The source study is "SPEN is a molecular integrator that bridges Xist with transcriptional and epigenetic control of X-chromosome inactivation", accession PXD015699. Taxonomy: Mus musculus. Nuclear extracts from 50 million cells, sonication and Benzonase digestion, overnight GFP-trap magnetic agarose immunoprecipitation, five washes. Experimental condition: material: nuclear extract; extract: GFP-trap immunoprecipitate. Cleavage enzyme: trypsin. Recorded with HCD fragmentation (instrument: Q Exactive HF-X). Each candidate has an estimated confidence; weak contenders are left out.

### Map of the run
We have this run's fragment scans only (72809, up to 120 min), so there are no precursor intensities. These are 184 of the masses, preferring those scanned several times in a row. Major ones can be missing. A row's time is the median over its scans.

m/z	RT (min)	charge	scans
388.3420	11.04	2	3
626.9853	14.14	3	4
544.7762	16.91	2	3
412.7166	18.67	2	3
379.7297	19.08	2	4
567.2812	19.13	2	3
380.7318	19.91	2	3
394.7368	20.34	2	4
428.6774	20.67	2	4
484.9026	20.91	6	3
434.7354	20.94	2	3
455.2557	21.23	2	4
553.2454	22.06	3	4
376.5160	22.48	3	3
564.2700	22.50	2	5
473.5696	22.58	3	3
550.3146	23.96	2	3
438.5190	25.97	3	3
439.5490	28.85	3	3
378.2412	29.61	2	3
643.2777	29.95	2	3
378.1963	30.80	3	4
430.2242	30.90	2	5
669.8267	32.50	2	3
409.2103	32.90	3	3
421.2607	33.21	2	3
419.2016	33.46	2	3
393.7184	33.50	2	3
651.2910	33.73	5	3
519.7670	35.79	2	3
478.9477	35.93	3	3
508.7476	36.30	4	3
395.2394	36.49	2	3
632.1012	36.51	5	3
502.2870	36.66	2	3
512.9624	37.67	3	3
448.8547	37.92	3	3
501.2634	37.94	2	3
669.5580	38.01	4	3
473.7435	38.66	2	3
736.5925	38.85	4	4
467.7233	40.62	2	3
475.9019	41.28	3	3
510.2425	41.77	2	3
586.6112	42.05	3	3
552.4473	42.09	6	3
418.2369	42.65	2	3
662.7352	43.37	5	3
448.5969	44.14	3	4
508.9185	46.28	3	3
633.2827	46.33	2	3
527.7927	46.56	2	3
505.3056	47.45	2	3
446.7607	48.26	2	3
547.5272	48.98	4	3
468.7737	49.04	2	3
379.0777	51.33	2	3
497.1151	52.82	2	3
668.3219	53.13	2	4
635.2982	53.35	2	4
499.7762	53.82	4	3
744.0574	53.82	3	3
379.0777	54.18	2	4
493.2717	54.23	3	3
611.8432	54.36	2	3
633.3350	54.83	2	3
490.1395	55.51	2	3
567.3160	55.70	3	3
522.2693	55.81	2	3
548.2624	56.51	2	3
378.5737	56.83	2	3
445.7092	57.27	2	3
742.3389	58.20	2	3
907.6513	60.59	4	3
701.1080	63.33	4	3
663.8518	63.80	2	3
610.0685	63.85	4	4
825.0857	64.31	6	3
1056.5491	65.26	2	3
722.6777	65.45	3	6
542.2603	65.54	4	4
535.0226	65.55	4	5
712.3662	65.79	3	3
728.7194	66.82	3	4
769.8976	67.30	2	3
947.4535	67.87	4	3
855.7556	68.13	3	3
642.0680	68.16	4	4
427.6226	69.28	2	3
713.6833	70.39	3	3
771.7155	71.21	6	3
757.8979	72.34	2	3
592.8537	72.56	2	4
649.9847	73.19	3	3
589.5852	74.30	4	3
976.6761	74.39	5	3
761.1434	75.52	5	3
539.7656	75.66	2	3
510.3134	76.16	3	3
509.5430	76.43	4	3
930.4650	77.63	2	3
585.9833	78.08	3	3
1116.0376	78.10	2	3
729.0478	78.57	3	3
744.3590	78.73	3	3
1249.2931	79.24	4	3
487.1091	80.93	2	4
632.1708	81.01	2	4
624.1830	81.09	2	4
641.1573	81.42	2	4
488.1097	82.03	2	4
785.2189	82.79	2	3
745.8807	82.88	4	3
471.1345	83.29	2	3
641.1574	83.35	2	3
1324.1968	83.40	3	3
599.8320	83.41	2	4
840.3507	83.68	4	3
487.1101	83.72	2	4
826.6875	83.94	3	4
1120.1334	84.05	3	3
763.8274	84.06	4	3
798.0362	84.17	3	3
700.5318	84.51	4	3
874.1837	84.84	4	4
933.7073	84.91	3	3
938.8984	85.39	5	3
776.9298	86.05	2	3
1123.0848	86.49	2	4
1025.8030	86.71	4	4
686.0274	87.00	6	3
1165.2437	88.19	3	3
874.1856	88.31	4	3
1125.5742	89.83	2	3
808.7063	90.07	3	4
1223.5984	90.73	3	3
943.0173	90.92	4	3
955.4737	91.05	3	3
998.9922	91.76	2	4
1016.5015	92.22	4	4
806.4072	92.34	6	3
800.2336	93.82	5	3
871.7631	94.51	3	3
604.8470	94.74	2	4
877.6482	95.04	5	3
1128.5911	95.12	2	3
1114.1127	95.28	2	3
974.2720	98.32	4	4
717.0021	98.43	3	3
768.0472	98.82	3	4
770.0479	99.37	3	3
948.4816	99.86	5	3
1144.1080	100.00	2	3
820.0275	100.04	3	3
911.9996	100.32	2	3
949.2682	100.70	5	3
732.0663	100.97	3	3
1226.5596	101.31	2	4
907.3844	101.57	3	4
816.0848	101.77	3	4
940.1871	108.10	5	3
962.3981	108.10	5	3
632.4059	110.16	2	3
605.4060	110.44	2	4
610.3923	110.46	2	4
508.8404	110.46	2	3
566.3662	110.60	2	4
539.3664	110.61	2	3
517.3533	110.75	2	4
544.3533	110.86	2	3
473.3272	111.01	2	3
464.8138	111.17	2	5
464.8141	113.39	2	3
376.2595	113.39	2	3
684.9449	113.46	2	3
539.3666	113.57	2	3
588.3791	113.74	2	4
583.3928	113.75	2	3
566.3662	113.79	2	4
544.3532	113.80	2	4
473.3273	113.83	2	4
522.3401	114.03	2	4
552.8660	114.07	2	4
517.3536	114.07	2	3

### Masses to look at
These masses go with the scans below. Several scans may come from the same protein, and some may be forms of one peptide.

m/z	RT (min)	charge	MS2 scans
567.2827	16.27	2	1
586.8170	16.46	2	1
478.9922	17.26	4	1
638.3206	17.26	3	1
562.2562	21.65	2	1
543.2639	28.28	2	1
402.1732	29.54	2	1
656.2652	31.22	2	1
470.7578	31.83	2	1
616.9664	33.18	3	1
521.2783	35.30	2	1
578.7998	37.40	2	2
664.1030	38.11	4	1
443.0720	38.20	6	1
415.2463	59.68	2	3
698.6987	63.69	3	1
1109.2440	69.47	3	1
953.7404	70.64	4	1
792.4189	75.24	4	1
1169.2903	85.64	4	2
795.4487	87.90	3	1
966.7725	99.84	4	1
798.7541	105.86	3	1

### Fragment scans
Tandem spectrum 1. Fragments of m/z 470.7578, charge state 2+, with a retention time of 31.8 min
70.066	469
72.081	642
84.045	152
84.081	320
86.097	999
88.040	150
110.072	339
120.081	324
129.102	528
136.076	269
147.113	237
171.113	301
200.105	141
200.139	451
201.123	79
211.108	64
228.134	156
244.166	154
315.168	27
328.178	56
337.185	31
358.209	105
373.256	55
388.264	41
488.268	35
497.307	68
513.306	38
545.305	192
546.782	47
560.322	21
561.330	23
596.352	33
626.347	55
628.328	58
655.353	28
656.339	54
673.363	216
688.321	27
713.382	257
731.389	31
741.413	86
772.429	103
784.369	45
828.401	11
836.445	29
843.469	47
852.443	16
Peak identities: [(86.10, "immonium L/I"), (84.05, "immonium Q-NH3"), (88.04, "immonium D"), (200.11, "b2"), (741.41, "y6"), (628.33, "y5"), (513.31, "y4"), (655.35, "b6"), (852.44, "y7-NH3")]
Suggested sequence: AQIDNLTR[+10.0083] [possible]
From: Desmoplakin (Dsp, E9Q557), if the peptide is right

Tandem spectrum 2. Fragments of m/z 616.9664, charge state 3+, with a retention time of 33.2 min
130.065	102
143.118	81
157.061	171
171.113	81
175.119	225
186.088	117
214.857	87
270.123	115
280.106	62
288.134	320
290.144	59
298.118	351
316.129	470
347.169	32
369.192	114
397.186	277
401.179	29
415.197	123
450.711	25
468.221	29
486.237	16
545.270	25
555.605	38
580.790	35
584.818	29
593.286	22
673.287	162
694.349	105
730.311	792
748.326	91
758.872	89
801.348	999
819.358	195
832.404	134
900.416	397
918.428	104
Peak identities: [(316.13, "b3-NH3"), (397.19, "internal ERE-H2O"), (175.12, "y1"), (832.40, "y6"), (415.20, "internal ERE"), (186.09, "b2"), (694.35, "y11++"), (758.87, "y12++"), (290.14, "y2"), (580.79, "y9++"), (401.18, "y3-H2O"), (545.27, "y8++"), (593.29, "y14+++")]
Suggested sequence: ANFENLAKEREQEDR [confident]
From: Src substrate cortactin (Cttn, Q60598)

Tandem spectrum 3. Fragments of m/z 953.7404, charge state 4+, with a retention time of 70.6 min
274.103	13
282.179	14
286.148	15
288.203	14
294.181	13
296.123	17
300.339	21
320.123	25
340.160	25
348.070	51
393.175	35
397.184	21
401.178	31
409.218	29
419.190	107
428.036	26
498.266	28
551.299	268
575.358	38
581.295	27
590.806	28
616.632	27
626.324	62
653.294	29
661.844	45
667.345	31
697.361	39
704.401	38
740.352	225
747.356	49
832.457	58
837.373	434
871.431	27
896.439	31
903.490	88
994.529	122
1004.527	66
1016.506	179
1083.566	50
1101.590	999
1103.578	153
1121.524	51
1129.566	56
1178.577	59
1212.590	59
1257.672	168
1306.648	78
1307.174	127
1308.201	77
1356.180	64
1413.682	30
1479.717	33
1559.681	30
Peak identities: [(1101.59, "y10"), (551.30, "y10++"), (1016.51, "b19++"), (1257.67, "y12"), (1307.17, "b26-H3PO4++"), (903.49, "y8"), (1306.65, "b25++"), (1004.53, "y9"), (1356.18, "b26++"), (1212.59, "b23-H2O++"), (832.46, "y7"), (1083.57, "y10-H2O"), (575.36, "y5"), (704.40, "y6"), (498.27, "b5-H2O"), (581.30, "internal PPESLG"), (871.43, "b25+++"), (288.20, "y2"), (282.18, "b3")]
Suggested sequence: LAPFSGVKQEQLS[+79.9663]PRGQAGPPESLGVPTAQETSVLR [likely] or LAPFS[+79.9663]GVKQEQLSPRGQAGPPESLGVPTAQETSVLR [unlikely]
Same sequence; the site is what is uncertain.
From: Nuclear receptor corepressor 2 (Ncor2, F8VQL9)

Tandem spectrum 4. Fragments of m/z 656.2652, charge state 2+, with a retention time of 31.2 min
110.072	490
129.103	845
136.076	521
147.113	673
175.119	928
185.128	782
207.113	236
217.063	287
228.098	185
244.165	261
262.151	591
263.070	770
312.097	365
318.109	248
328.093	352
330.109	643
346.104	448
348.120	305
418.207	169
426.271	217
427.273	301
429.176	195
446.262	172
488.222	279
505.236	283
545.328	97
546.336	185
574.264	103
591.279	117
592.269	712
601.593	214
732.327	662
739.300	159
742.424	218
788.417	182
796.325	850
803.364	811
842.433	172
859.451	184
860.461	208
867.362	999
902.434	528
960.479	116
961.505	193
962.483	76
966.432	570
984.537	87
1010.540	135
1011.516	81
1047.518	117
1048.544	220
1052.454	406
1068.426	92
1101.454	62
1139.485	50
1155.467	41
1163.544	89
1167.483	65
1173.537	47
Peak identities: no ion series assigned
Suggested sequence: not identified

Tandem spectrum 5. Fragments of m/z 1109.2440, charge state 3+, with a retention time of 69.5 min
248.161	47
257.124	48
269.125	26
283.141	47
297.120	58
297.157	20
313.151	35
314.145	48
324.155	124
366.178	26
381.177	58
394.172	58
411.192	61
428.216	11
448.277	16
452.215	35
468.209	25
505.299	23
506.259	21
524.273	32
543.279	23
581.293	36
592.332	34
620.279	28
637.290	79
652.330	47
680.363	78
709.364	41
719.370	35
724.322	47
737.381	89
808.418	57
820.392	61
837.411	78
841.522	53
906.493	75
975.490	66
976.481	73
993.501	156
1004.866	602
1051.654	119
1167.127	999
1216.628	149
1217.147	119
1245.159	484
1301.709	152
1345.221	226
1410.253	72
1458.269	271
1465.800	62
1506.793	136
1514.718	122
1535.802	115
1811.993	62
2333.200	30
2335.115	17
Peak identities: [(1167.13, "y24++"), (1245.16, "y26++"), (1458.27, "y30++"), (1345.22, "y28++"), (993.50, "b11"), (1301.71, "y27++"), (1506.79, "y31++"), (324.16, "internal PPE"), (637.29, "b7"), (837.41, "b9"), (976.48, "b11-NH3"), (975.49, "b11-H2O"), (411.19, "b5"), (820.39, "b9-NH3"), (297.12, "b4-NH3"), (381.18, "internal GPPE"), (394.17, "b5-NH3"), (257.12, "b3"), (314.15, "b4"), (248.16, "y2"), (724.32, "b8"), (581.29, "internal PPESLG"), (592.33, "y6"), (524.27, "internal PPESL"), (2333.20, "y24"), (620.28, "b7-NH3"), (505.30, "y5"), (448.28, "y4")]
Suggested sequence: GQAGPPESLGVPTAQETSVLRGTALGSATSGSITK [probable]
From: Nuclear receptor corepressor 2 (Ncor2, F8VQL9)

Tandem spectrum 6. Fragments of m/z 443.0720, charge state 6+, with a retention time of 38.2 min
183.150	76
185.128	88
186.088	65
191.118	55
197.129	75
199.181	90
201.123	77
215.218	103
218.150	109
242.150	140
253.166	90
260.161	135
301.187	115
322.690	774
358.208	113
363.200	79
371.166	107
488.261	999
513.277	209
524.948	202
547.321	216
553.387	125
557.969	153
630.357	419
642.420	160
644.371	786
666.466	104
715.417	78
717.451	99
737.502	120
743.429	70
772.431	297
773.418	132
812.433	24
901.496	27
Peak identities: [(644.37, "y6"), (322.69, "y6++"), (513.28, "b4"), (773.42, "y7"), (301.19, "y3"), (253.17, "b2-NH3"), (191.12, "b3-H2O++"), (901.50, "y8"), (812.43, "b13++")]
Suggested sequence: LRENVFQEHQTLKEKELETGPK [probable]
From: Src substrate cortactin (Cttn, Q60598)

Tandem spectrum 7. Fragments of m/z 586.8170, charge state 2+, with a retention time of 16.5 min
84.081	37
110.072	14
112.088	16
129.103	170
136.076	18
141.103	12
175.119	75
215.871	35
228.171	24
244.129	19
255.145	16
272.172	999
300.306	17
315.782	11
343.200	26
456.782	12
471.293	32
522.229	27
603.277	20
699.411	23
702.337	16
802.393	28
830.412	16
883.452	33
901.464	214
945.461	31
Peak identities: [(272.17, "y2"), (901.46, "b8"), (175.12, "y1"), (84.08, "immonium K-NH3"), (883.45, "b8-H2O"), (471.29, "b4"), (945.46, "y8"), (343.20, "b3"), (228.17, "b2"), (699.41, "b6"), (603.28, "y5"), (244.13, "internal KD"), (112.09, "immonium R-NH3"), (255.15, "y2-NH3"), (702.34, "y6")]
Suggested sequence: VKDKVESDPR [confident]
From: Transcription elongation regulator 1 (Tcerg1, Q8CGF7)

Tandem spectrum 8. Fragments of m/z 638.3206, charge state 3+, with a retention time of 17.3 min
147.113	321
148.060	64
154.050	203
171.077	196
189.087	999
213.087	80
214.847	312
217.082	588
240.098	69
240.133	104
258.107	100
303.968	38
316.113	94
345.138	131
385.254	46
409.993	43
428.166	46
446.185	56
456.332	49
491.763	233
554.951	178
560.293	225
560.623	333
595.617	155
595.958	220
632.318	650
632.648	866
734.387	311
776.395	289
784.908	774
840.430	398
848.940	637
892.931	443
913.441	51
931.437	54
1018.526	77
Peak identities: [(189.09, "a2"), (632.65, "p-NH3+++"), (784.91, "y12++"), (632.32, "p-H2O+++"), (848.94, "y13++"), (217.08, "b2"), (840.43, "y13-NH3++"), (147.11, "y1"), (734.39, "y11++"), (776.40, "y12-NH3++"), (491.76, "y7++"), (345.14, "b3"), (258.11, "internal EQ"), (240.10, "internal EQ-H2O"), (446.19, "b4"), (931.44, "b8")]
Suggested sequence: SEQTKEIDREREQHK [probable]
From: Transcription elongation regulator 1 (Tcerg1, Q8CGF7)

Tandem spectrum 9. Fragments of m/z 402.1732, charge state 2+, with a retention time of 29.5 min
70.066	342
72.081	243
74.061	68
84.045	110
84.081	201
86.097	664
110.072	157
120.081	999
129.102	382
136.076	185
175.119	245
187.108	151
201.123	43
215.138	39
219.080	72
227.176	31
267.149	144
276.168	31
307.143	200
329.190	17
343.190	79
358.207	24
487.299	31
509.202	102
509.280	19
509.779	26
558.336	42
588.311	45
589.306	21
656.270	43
Peak identities: no ion series assigned
Suggested sequence: unidentified

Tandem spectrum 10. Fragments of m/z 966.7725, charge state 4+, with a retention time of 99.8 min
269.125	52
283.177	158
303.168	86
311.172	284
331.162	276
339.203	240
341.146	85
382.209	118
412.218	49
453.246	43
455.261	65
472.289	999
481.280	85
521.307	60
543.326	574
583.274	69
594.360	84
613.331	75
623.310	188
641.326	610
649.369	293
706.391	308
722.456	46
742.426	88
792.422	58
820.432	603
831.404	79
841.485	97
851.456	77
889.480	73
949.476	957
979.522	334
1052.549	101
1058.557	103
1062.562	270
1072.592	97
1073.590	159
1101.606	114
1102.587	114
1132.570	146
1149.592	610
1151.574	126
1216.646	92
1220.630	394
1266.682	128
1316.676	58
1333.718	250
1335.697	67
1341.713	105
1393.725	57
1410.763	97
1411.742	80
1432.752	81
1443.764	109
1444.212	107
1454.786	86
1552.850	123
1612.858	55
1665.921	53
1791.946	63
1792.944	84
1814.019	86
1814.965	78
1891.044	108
Peak identities: [(472.29, "y4"), (949.48, "y8"), (641.33, "b8"), (1149.59, "y10"), (820.43, "y7"), (543.33, "y5"), (1220.63, "y11"), (979.52, "b11"), (706.39, "y6"), (311.17, "internal PGGV"), (331.16, "b4"), (1062.56, "y9"), (1333.72, "y12"), (339.20, "internal PLQ"), (1132.57, "y10-NH3"), (382.21, "internal LPNG"), (1058.56, "b12-H2O"), (1216.65, "b24++"), (303.17, "a4"), (341.15, "internal PQD"), (481.28, "internal PNGLV"), (594.36, "internal PNGLVI"), (1792.94, "b35-H2O++"), (1432.75, "b15"), (851.46, "b10"), (613.33, "a8"), (583.27, "internal PQDLE"), (455.26, "y4-NH3"), (521.31, "internal PGGVPL"), (1316.68, "y12-NH3"), (269.13, "internal PNG")]
Suggested sequence: TSAAPGGVPLQPQDLEFTKLPNGLVIASLENYAPLSR [probable]
From: Cytochrome b-c1 complex subunit 2, mitochondrial (Uqcrc2, Q9DB77)

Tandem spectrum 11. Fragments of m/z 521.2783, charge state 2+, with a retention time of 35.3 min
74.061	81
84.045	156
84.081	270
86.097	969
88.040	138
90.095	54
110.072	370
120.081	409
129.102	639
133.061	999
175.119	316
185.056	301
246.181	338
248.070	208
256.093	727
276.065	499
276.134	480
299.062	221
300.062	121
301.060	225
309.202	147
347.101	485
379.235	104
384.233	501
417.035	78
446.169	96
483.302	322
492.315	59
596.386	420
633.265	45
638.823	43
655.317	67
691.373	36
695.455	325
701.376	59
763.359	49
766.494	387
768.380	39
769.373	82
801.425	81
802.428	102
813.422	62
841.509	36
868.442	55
Peak identities: no ion series assigned
Suggested sequence: unidentified

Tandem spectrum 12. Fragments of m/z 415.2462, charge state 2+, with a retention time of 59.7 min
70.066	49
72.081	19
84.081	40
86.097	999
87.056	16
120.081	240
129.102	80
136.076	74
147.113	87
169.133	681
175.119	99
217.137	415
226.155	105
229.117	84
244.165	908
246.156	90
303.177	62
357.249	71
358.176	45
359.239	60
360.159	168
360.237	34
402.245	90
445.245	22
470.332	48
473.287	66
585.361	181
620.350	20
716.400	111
Peak identities: [(86.10, "immonium L/I"), (244.17, "y2"), (217.14, "a2"), (585.36, "y5"), (360.16, "b3"), (716.40, "y6"), (226.16, "y2-H2O"), (147.11, "y1"), (229.12, "internal DL"), (129.10, "y1-H2O"), (357.25, "y3"), (70.07, "immonium P"), (470.33, "y4"), (84.08, "immonium K-NH3")]
Suggested sequence: LMDLLPK [confident]
From: Cleavage and polyadenylation specificity factor subunit 6 (Cpsf6, Q6NVF9)

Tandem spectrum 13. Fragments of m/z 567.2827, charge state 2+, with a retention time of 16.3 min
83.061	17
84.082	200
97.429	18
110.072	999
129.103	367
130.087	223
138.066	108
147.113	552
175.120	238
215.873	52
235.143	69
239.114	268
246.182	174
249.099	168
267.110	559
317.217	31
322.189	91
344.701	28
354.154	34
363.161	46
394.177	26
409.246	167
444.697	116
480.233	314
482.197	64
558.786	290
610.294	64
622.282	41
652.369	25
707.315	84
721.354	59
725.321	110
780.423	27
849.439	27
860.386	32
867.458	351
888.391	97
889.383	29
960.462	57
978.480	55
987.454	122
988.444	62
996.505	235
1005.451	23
Peak identities: [(110.07, "immonium H"), (267.11, "b2"), (147.11, "y1"), (129.10, "y1-H2O"), (867.46, "y7"), (239.11, "a2"), (996.51, "y8"), (130.09, "y1-NH3"), (84.08, "immonium K-NH3"), (246.18, "y2"), (249.10, "b2-H2O"), (409.25, "y3"), (987.45, "b8"), (444.70, "b7++"), (725.32, "b6"), (888.39, "b7"), (707.32, "b6-H2O"), (482.20, "b4"), (610.29, "b5"), (978.48, "y8-H2O"), (363.16, "b6++"), (354.15, "b6-H2O++"), (780.42, "y6"), (849.44, "y7-H2O"), (652.37, "y5")]
Suggested sequence: HESQKDYVK [confident]
From: Src substrate cortactin (Cttn, Q60598)

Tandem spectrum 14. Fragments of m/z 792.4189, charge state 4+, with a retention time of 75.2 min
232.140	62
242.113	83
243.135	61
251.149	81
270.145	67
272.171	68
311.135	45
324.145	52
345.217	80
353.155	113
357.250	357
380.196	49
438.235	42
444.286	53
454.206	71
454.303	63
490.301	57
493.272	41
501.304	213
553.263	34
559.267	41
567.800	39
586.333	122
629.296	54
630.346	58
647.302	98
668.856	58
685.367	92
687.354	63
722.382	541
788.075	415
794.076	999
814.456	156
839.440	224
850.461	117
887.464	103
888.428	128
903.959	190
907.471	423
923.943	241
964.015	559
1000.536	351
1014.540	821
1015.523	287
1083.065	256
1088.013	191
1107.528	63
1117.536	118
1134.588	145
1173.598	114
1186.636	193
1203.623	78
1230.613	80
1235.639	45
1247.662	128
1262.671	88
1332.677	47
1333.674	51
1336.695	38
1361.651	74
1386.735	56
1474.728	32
Peak identities: [(1014.54, "b20-H2O++"), (907.47, "b17-NH3++"), (839.44, "y16++"), (903.96, "y17++"), (1134.59, "b10"), (1247.66, "b11"), (1173.60, "y22-H2O++"), (887.46, "b8-NH3"), (668.86, "y12++"), (490.30, "b4"), (1235.64, "y11"), (493.27, "b9-H2O++"), (567.80, "b10++"), (1336.70, "y12")]
Suggested sequence: KFITPESTVMLLEAQAATGGIIDPHRNEK [probable]
From: Desmoplakin (Dsp, E9Q557)

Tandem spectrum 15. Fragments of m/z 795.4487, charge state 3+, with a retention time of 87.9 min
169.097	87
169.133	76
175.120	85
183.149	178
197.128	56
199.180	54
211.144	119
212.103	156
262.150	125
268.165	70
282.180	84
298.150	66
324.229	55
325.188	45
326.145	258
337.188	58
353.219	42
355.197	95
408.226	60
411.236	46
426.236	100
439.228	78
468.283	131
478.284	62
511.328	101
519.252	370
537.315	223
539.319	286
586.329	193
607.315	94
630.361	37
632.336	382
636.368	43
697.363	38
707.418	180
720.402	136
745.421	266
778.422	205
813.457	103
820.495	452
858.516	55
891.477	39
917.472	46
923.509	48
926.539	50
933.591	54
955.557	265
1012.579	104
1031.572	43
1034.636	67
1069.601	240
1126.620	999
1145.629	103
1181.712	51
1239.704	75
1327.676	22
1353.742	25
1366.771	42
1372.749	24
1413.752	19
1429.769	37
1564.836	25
Peak identities: [(1126.62, "y12"), (820.50, "b9"), (632.34, "y6"), (519.25, "y5"), (539.32, "b6"), (745.42, "y7"), (955.56, "y9"), (326.15, "internal PNN"), (1069.60, "y11"), (183.15, "internal LP-CO"), (212.10, "internal PN"), (468.28, "internal PVSAL"), (262.15, "y2"), (211.14, "internal LP"), (1012.58, "y10"), (1145.63, "b12"), (426.24, "b5"), (355.20, "b4"), (169.10, "b2"), (175.12, "y1"), (282.18, "internal ALP"), (439.23, "internal PNNL"), (169.13, "internal PV-CO"), (1239.70, "y13"), (268.17, "b3"), (478.28, "y9++"), (408.23, "b5-H2O"), (337.19, "b4-H2O"), (197.13, "internal PV"), (858.52, "y8"), (324.23, "internal LPL"), (923.51, "y19++"), (325.19, "internal GGPI"), (636.37, "b7"), (1031.57, "b11"), (1429.77, "b16"), (1564.84, "y16"), (1353.74, "y14"), (1372.75, "b15")]
Suggested sequence: APVSALPLAPNNLGGGPIILGAESR [confident]
From: Syntaxin-5 (Stx5, Q8K1E0)

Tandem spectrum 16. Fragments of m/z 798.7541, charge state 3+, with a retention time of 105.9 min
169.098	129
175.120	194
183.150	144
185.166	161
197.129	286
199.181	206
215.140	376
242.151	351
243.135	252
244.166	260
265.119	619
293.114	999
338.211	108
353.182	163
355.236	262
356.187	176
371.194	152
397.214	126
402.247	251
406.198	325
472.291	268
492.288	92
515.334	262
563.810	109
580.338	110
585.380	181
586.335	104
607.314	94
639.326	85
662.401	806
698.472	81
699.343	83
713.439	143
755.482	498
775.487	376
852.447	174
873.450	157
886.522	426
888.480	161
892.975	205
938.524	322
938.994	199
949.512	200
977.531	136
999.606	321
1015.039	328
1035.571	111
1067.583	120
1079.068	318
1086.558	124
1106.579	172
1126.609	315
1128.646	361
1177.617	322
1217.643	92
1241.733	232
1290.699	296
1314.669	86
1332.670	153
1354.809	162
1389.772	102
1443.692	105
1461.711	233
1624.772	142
Peak identities: no ion series assigned
Suggested sequence: not identified

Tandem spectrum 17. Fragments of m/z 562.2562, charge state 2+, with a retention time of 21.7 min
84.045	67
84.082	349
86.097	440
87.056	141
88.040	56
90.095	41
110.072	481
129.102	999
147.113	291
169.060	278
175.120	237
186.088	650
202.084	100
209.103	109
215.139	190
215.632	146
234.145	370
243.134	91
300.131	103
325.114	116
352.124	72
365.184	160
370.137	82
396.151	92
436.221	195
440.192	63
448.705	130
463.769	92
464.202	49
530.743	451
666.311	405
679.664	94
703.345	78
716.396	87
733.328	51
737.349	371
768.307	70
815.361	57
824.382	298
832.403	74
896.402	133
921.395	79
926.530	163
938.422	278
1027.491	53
Peak identities: [(129.10, "y1-H2O"), (186.09, "b2"), (666.31, "y6"), (737.35, "y7"), (234.15, "y2"), (84.08, "immonium K-NH3"), (824.38, "y8"), (147.11, "y1"), (938.42, "y9"), (169.06, "b2-NH3"), (436.22, "y4"), (365.18, "y3"), (87.06, "immonium N"), (300.13, "b3"), (202.08, "internal NS"), (370.14, "b4-NH3"), (921.40, "y9-NH3"), (84.05, "immonium E-H2O"), (440.19, "b5-H2O")]
Suggested sequence: ANNSATEAMSK [confident]
From: Desmoplakin (Dsp, E9Q557)

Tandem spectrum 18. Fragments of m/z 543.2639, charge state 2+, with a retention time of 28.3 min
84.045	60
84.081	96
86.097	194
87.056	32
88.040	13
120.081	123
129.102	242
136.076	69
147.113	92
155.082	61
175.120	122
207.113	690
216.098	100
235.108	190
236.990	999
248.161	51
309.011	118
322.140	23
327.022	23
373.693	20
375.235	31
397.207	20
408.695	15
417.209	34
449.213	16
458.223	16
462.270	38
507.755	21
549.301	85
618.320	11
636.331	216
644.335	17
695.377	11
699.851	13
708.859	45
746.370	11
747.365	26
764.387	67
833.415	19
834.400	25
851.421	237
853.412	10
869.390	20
Peak identities: [(207.11, "a2"), (851.42, "y8"), (636.33, "y6"), (86.10, "immonium L/I"), (235.11, "b2"), (120.08, "immonium F"), (175.12, "y1"), (216.10, "internal SQ"), (549.30, "y5"), (764.39, "y7"), (84.05, "immonium Q-NH3"), (462.27, "y4"), (417.21, "y8-H2O++"), (375.24, "y3"), (747.37, "y7-NH3"), (834.40, "y8-NH3"), (322.14, "b3"), (373.69, "y7-H2O++"), (833.42, "y8-H2O"), (618.32, "y6-H2O")]
Suggested sequence: SFSQSSSLSR [confident]
From: Zinc finger protein 655 (Znf655, Q9CZP3)

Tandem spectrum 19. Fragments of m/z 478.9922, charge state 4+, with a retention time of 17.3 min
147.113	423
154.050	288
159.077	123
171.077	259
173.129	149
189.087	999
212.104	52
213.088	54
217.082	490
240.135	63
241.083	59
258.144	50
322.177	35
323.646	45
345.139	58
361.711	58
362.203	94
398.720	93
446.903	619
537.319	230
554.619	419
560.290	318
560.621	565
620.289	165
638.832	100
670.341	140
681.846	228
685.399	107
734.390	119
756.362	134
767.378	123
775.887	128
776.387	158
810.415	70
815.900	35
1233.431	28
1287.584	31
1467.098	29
The same neutral mass as scan 8, at another charge and at about the same time. Recurring here: that scan's b2, b3, y1 and y11++.
Peak identities: [(189.09, "a2"), (217.08, "b2"), (147.11, "y1"), (670.34, "y10++"), (734.39, "y11++"), (345.14, "b3")]
Suggested sequence: SEQTKEIDREREQHK [probable]
From: Transcription elongation regulator 1 (Tcerg1, Q8CGF7)

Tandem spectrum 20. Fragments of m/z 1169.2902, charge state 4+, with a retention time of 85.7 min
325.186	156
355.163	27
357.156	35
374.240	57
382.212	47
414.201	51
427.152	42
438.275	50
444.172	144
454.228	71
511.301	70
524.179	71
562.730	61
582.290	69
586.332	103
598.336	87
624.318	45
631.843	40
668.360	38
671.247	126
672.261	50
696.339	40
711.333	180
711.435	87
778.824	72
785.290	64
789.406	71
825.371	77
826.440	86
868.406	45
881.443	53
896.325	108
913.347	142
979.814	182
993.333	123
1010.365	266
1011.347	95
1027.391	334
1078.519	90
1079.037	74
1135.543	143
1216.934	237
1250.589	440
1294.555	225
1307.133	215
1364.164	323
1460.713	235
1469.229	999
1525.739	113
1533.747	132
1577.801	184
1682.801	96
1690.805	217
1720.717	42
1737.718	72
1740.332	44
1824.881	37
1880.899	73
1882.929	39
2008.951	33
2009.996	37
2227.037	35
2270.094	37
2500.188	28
Peak identities: [(1469.23, "y25++"), (1250.59, "y21++"), (1027.39, "b8"), (1364.16, "y23++"), (1010.37, "b8-NH3"), (1460.71, "y25-NH3++"), (1294.56, "b11"), (1690.81, "y29++"), (1307.13, "y22++"), (1577.80, "y13"), (979.81, "y25+++"), (325.19, "internal PIN"), (444.17, "internal GEQE"), (1135.54, "y19++"), (913.35, "b7"), (1533.75, "y26++"), (671.25, "b5"), (896.33, "b7-NH3"), (1078.52, "y18++"), (598.34, "y5"), (826.44, "y7"), (1880.90, "y16"), (1737.72, "b15"), (524.18, "b4"), (789.41, "y13++"), (454.23, "internal EPIN"), (511.30, "y4"), (582.29, "internal PAVGEQ"), (785.29, "b6"), (374.24, "y3"), (414.20, "internal VGEQ"), (438.28, "internal PINL"), (382.21, "internal NPAV"), (1740.33, "y30++"), (1720.72, "b15-NH3"), (668.36, "internal PINLTE"), (2270.09, "y19"), (2008.95, "y17"), (2500.19, "y21"), (355.16, "internal QEP")]
Suggested sequence: YDMNFNQNPAVGEQEPINLTENFQSTDYKESLMDLSHLNK [confident]
From: Zinc finger protein 655 (Znf655, Q9CZP3)

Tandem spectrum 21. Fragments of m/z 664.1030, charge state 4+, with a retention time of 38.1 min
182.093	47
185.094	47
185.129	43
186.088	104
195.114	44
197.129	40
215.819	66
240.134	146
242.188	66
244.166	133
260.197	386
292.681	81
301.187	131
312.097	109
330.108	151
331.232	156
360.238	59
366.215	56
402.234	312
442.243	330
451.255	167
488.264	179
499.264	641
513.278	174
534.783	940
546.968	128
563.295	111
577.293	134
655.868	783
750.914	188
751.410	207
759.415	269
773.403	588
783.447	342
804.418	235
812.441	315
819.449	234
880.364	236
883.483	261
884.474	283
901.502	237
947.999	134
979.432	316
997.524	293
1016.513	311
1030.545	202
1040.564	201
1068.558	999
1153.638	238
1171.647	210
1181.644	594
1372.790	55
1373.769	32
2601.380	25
The same neutral mass as scan 6, in a different charge state and at about the same time. Shared peaks include scan 6's b4, b13++, y3, y7 and y8.
Peak identities: [(499.26, "b12+++"), (773.40, "y7"), (442.24, "y8-H2O++"), (812.44, "b13++"), (402.23, "y4"), (1016.51, "b8"), (884.47, "y8-NH3"), (759.42, "b6"), (883.48, "y8-H2O"), (901.50, "y8"), (819.45, "y14++"), (751.41, "y13++ M+1"), (1030.55, "y9"), (750.91, "y13++"), (513.28, "b4"), (451.26, "y8++"), (948.00, "y16++"), (577.29, "b9++"), (244.17, "y2"), (301.19, "y3")]
Suggested sequence: LRENVFQEHQTLKEKELETGPK [confident]
From: Src substrate cortactin (Cttn, Q60598)

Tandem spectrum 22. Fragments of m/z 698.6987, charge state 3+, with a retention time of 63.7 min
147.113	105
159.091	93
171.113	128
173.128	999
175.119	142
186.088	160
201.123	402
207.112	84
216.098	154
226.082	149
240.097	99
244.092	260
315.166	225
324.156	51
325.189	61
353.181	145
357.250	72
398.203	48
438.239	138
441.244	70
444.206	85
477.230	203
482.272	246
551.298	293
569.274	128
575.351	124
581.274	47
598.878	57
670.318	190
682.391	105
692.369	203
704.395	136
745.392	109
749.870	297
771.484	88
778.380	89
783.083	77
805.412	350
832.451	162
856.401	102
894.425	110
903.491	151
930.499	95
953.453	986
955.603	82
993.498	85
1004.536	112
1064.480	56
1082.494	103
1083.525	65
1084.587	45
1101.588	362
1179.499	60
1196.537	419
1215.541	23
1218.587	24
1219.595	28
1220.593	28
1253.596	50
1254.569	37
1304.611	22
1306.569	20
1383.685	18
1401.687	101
Compared with scan 5, this peptide measures about 1231.64 Da lighter. Shared peaks include scan 5's b11. Moved by the same mass, divided by the ion's charge: that scan's y24 to 1101.59 (y10 here), y24++ to 551.30 (y10++ here).
Peak identities: [(1101.59, "y10"), (551.30, "y10++"), (832.45, "y7"), (186.09, "b2"), (903.49, "y8"), (175.12, "y1"), (704.40, "y6"), (575.35, "y5"), (1004.54, "y9"), (894.43, "b10"), (240.10, "b3-NH3"), (993.50, "b11")]
Suggested sequence: GQAGPPESLGVPTAQETSVLR [probable]
From: Nuclear receptor corepressor 2 (Ncor2, F8VQL9)
Probably co-isolated: TVNEPWTMGFSK, charge 2, m/z 698.83; its peaks: y1 147.11, b2 201.12, b3 315.17, b4 444.21, y5 569.27, y6 670.32, y7 856.40, y8 953.45, y9 1082.49, y10 1196.54

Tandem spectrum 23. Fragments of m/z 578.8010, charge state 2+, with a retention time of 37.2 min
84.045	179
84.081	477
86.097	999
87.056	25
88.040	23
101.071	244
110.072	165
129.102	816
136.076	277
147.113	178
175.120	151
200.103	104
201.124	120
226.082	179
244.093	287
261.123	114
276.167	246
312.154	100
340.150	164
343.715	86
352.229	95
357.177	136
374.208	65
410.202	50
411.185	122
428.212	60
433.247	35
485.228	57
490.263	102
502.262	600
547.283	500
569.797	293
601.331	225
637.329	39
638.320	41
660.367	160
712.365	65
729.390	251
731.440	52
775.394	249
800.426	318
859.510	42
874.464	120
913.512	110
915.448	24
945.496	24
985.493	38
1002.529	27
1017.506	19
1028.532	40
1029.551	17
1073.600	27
Peak identities: [(86.10, "immonium L/I"), (502.26, "y4"), (800.43, "y7"), (569.80, "p-H2O++"), (244.09, "b2"), (729.39, "y6"), (276.17, "y2"), (101.07, "a1"), (601.33, "y5"), (84.05, "immonium E-H2O"), (226.08, "b2-H2O"), (340.15, "b3-NH3"), (175.12, "y1"), (357.18, "b3"), (411.19, "b4-NH3"), (913.51, "y8"), (200.10, "internal AQ"), (712.37, "y6-NH3"), (428.21, "b4"), (410.20, "b4-H2O"), (638.32, "b6-NH3"), (1028.53, "y9"), (637.33, "b6-H2O"), (88.04, "immonium D")]
Suggested sequence: QDIAQVPETR [confident]
From: Zinc finger protein 655 (Znf655, Q9CZP3)
Probably co-isolated: KTKPYIQVDIGGGQTK, charge 3, m/z 578.32; its peaks: y1 147.11, y5 490.26, y6 547.28, y7 660.37, b6 731.44, y8 775.39, b7 859.51, y9 874.46, b9 1073.60

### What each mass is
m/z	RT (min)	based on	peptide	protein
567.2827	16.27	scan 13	HESQKDYVK	Cttn
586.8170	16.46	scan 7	VKDKVESDPR	Tcerg1
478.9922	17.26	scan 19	SEQTKEIDREREQHK	Tcerg1
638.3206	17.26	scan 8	SEQTKEIDREREQHK	Tcerg1
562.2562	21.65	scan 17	ANNSATEAMSK	Dsp
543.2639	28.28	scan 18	SFSQSSSLSR	Znf655
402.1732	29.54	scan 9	not assigned	-
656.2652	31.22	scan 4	not assigned	-
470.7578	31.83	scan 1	AQIDNLTR[+10.0083] (only a guess)	Dsp, if the peptide is right
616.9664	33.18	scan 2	ANFENLAKEREQEDR	Cttn
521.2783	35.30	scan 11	not assigned	-
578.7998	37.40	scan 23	QDIAQVPETR	Znf655
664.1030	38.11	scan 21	LRENVFQEHQTLKEKELETGPK	Cttn
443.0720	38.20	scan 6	LRENVFQEHQTLKEKELETGPK	Cttn
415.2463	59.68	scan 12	LMDLLPK	Cpsf6
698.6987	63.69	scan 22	GQAGPPESLGVPTAQETSVLR	Ncor2
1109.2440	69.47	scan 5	GQAGPPESLGVPTAQETSVLRGTALGSATSGSITK	Ncor2
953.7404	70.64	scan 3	LAPFSGVKQEQLS[+79.9663]PRGQAGPPESLGVPTAQETSVLR (site uncertain)	Ncor2
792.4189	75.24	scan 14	KFITPESTVMLLEAQAATGGIIDPHRNEK	Dsp
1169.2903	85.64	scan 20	YDMNFNQNPAVGEQEPINLTENFQSTDYKESLMDLSHLNK	Znf655
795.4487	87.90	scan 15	APVSALPLAPNNLGGGPIILGAESR	Stx5
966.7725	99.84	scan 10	TSAAPGGVPLQPQDLEFTKLPNGLVIASLENYAPLSR	Uqcrc2
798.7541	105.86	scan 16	not assigned	-

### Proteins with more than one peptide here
- Scans 2, 6, 13 and 21: 3 peptides of Src substrate cortactin (Cttn, Q60598). These scans cover residues 58-79, 222-230 and 352-366 of its 546 residues.
- Scans 3, 5 and 22: 3 peptides of Nuclear receptor corepressor 2 (Ncor2, F8VQL9). These scans cover residues 1167-1216 of its 2507 residues.
- Scans 7, 8 and 19: 2 peptides of Transcription elongation regulator 1 (Tcerg1, Q8CGF7). These scans cover residues 819-828 and 883-897 of its 1100 residues.
- Scans 14 and 17: 2 peptides of Desmoplakin (Dsp, E9Q557). These scans cover residues 1529-1539 and 2050-2078 of its 2883 residues. Scan 1 may belong here too.
- Scans 18, 20 and 23: 3 peptides of Zinc finger protein 655 (Znf655, Q9CZP3). These scans cover residues 113-122, 193-232 and 279-288 of its 541 residues.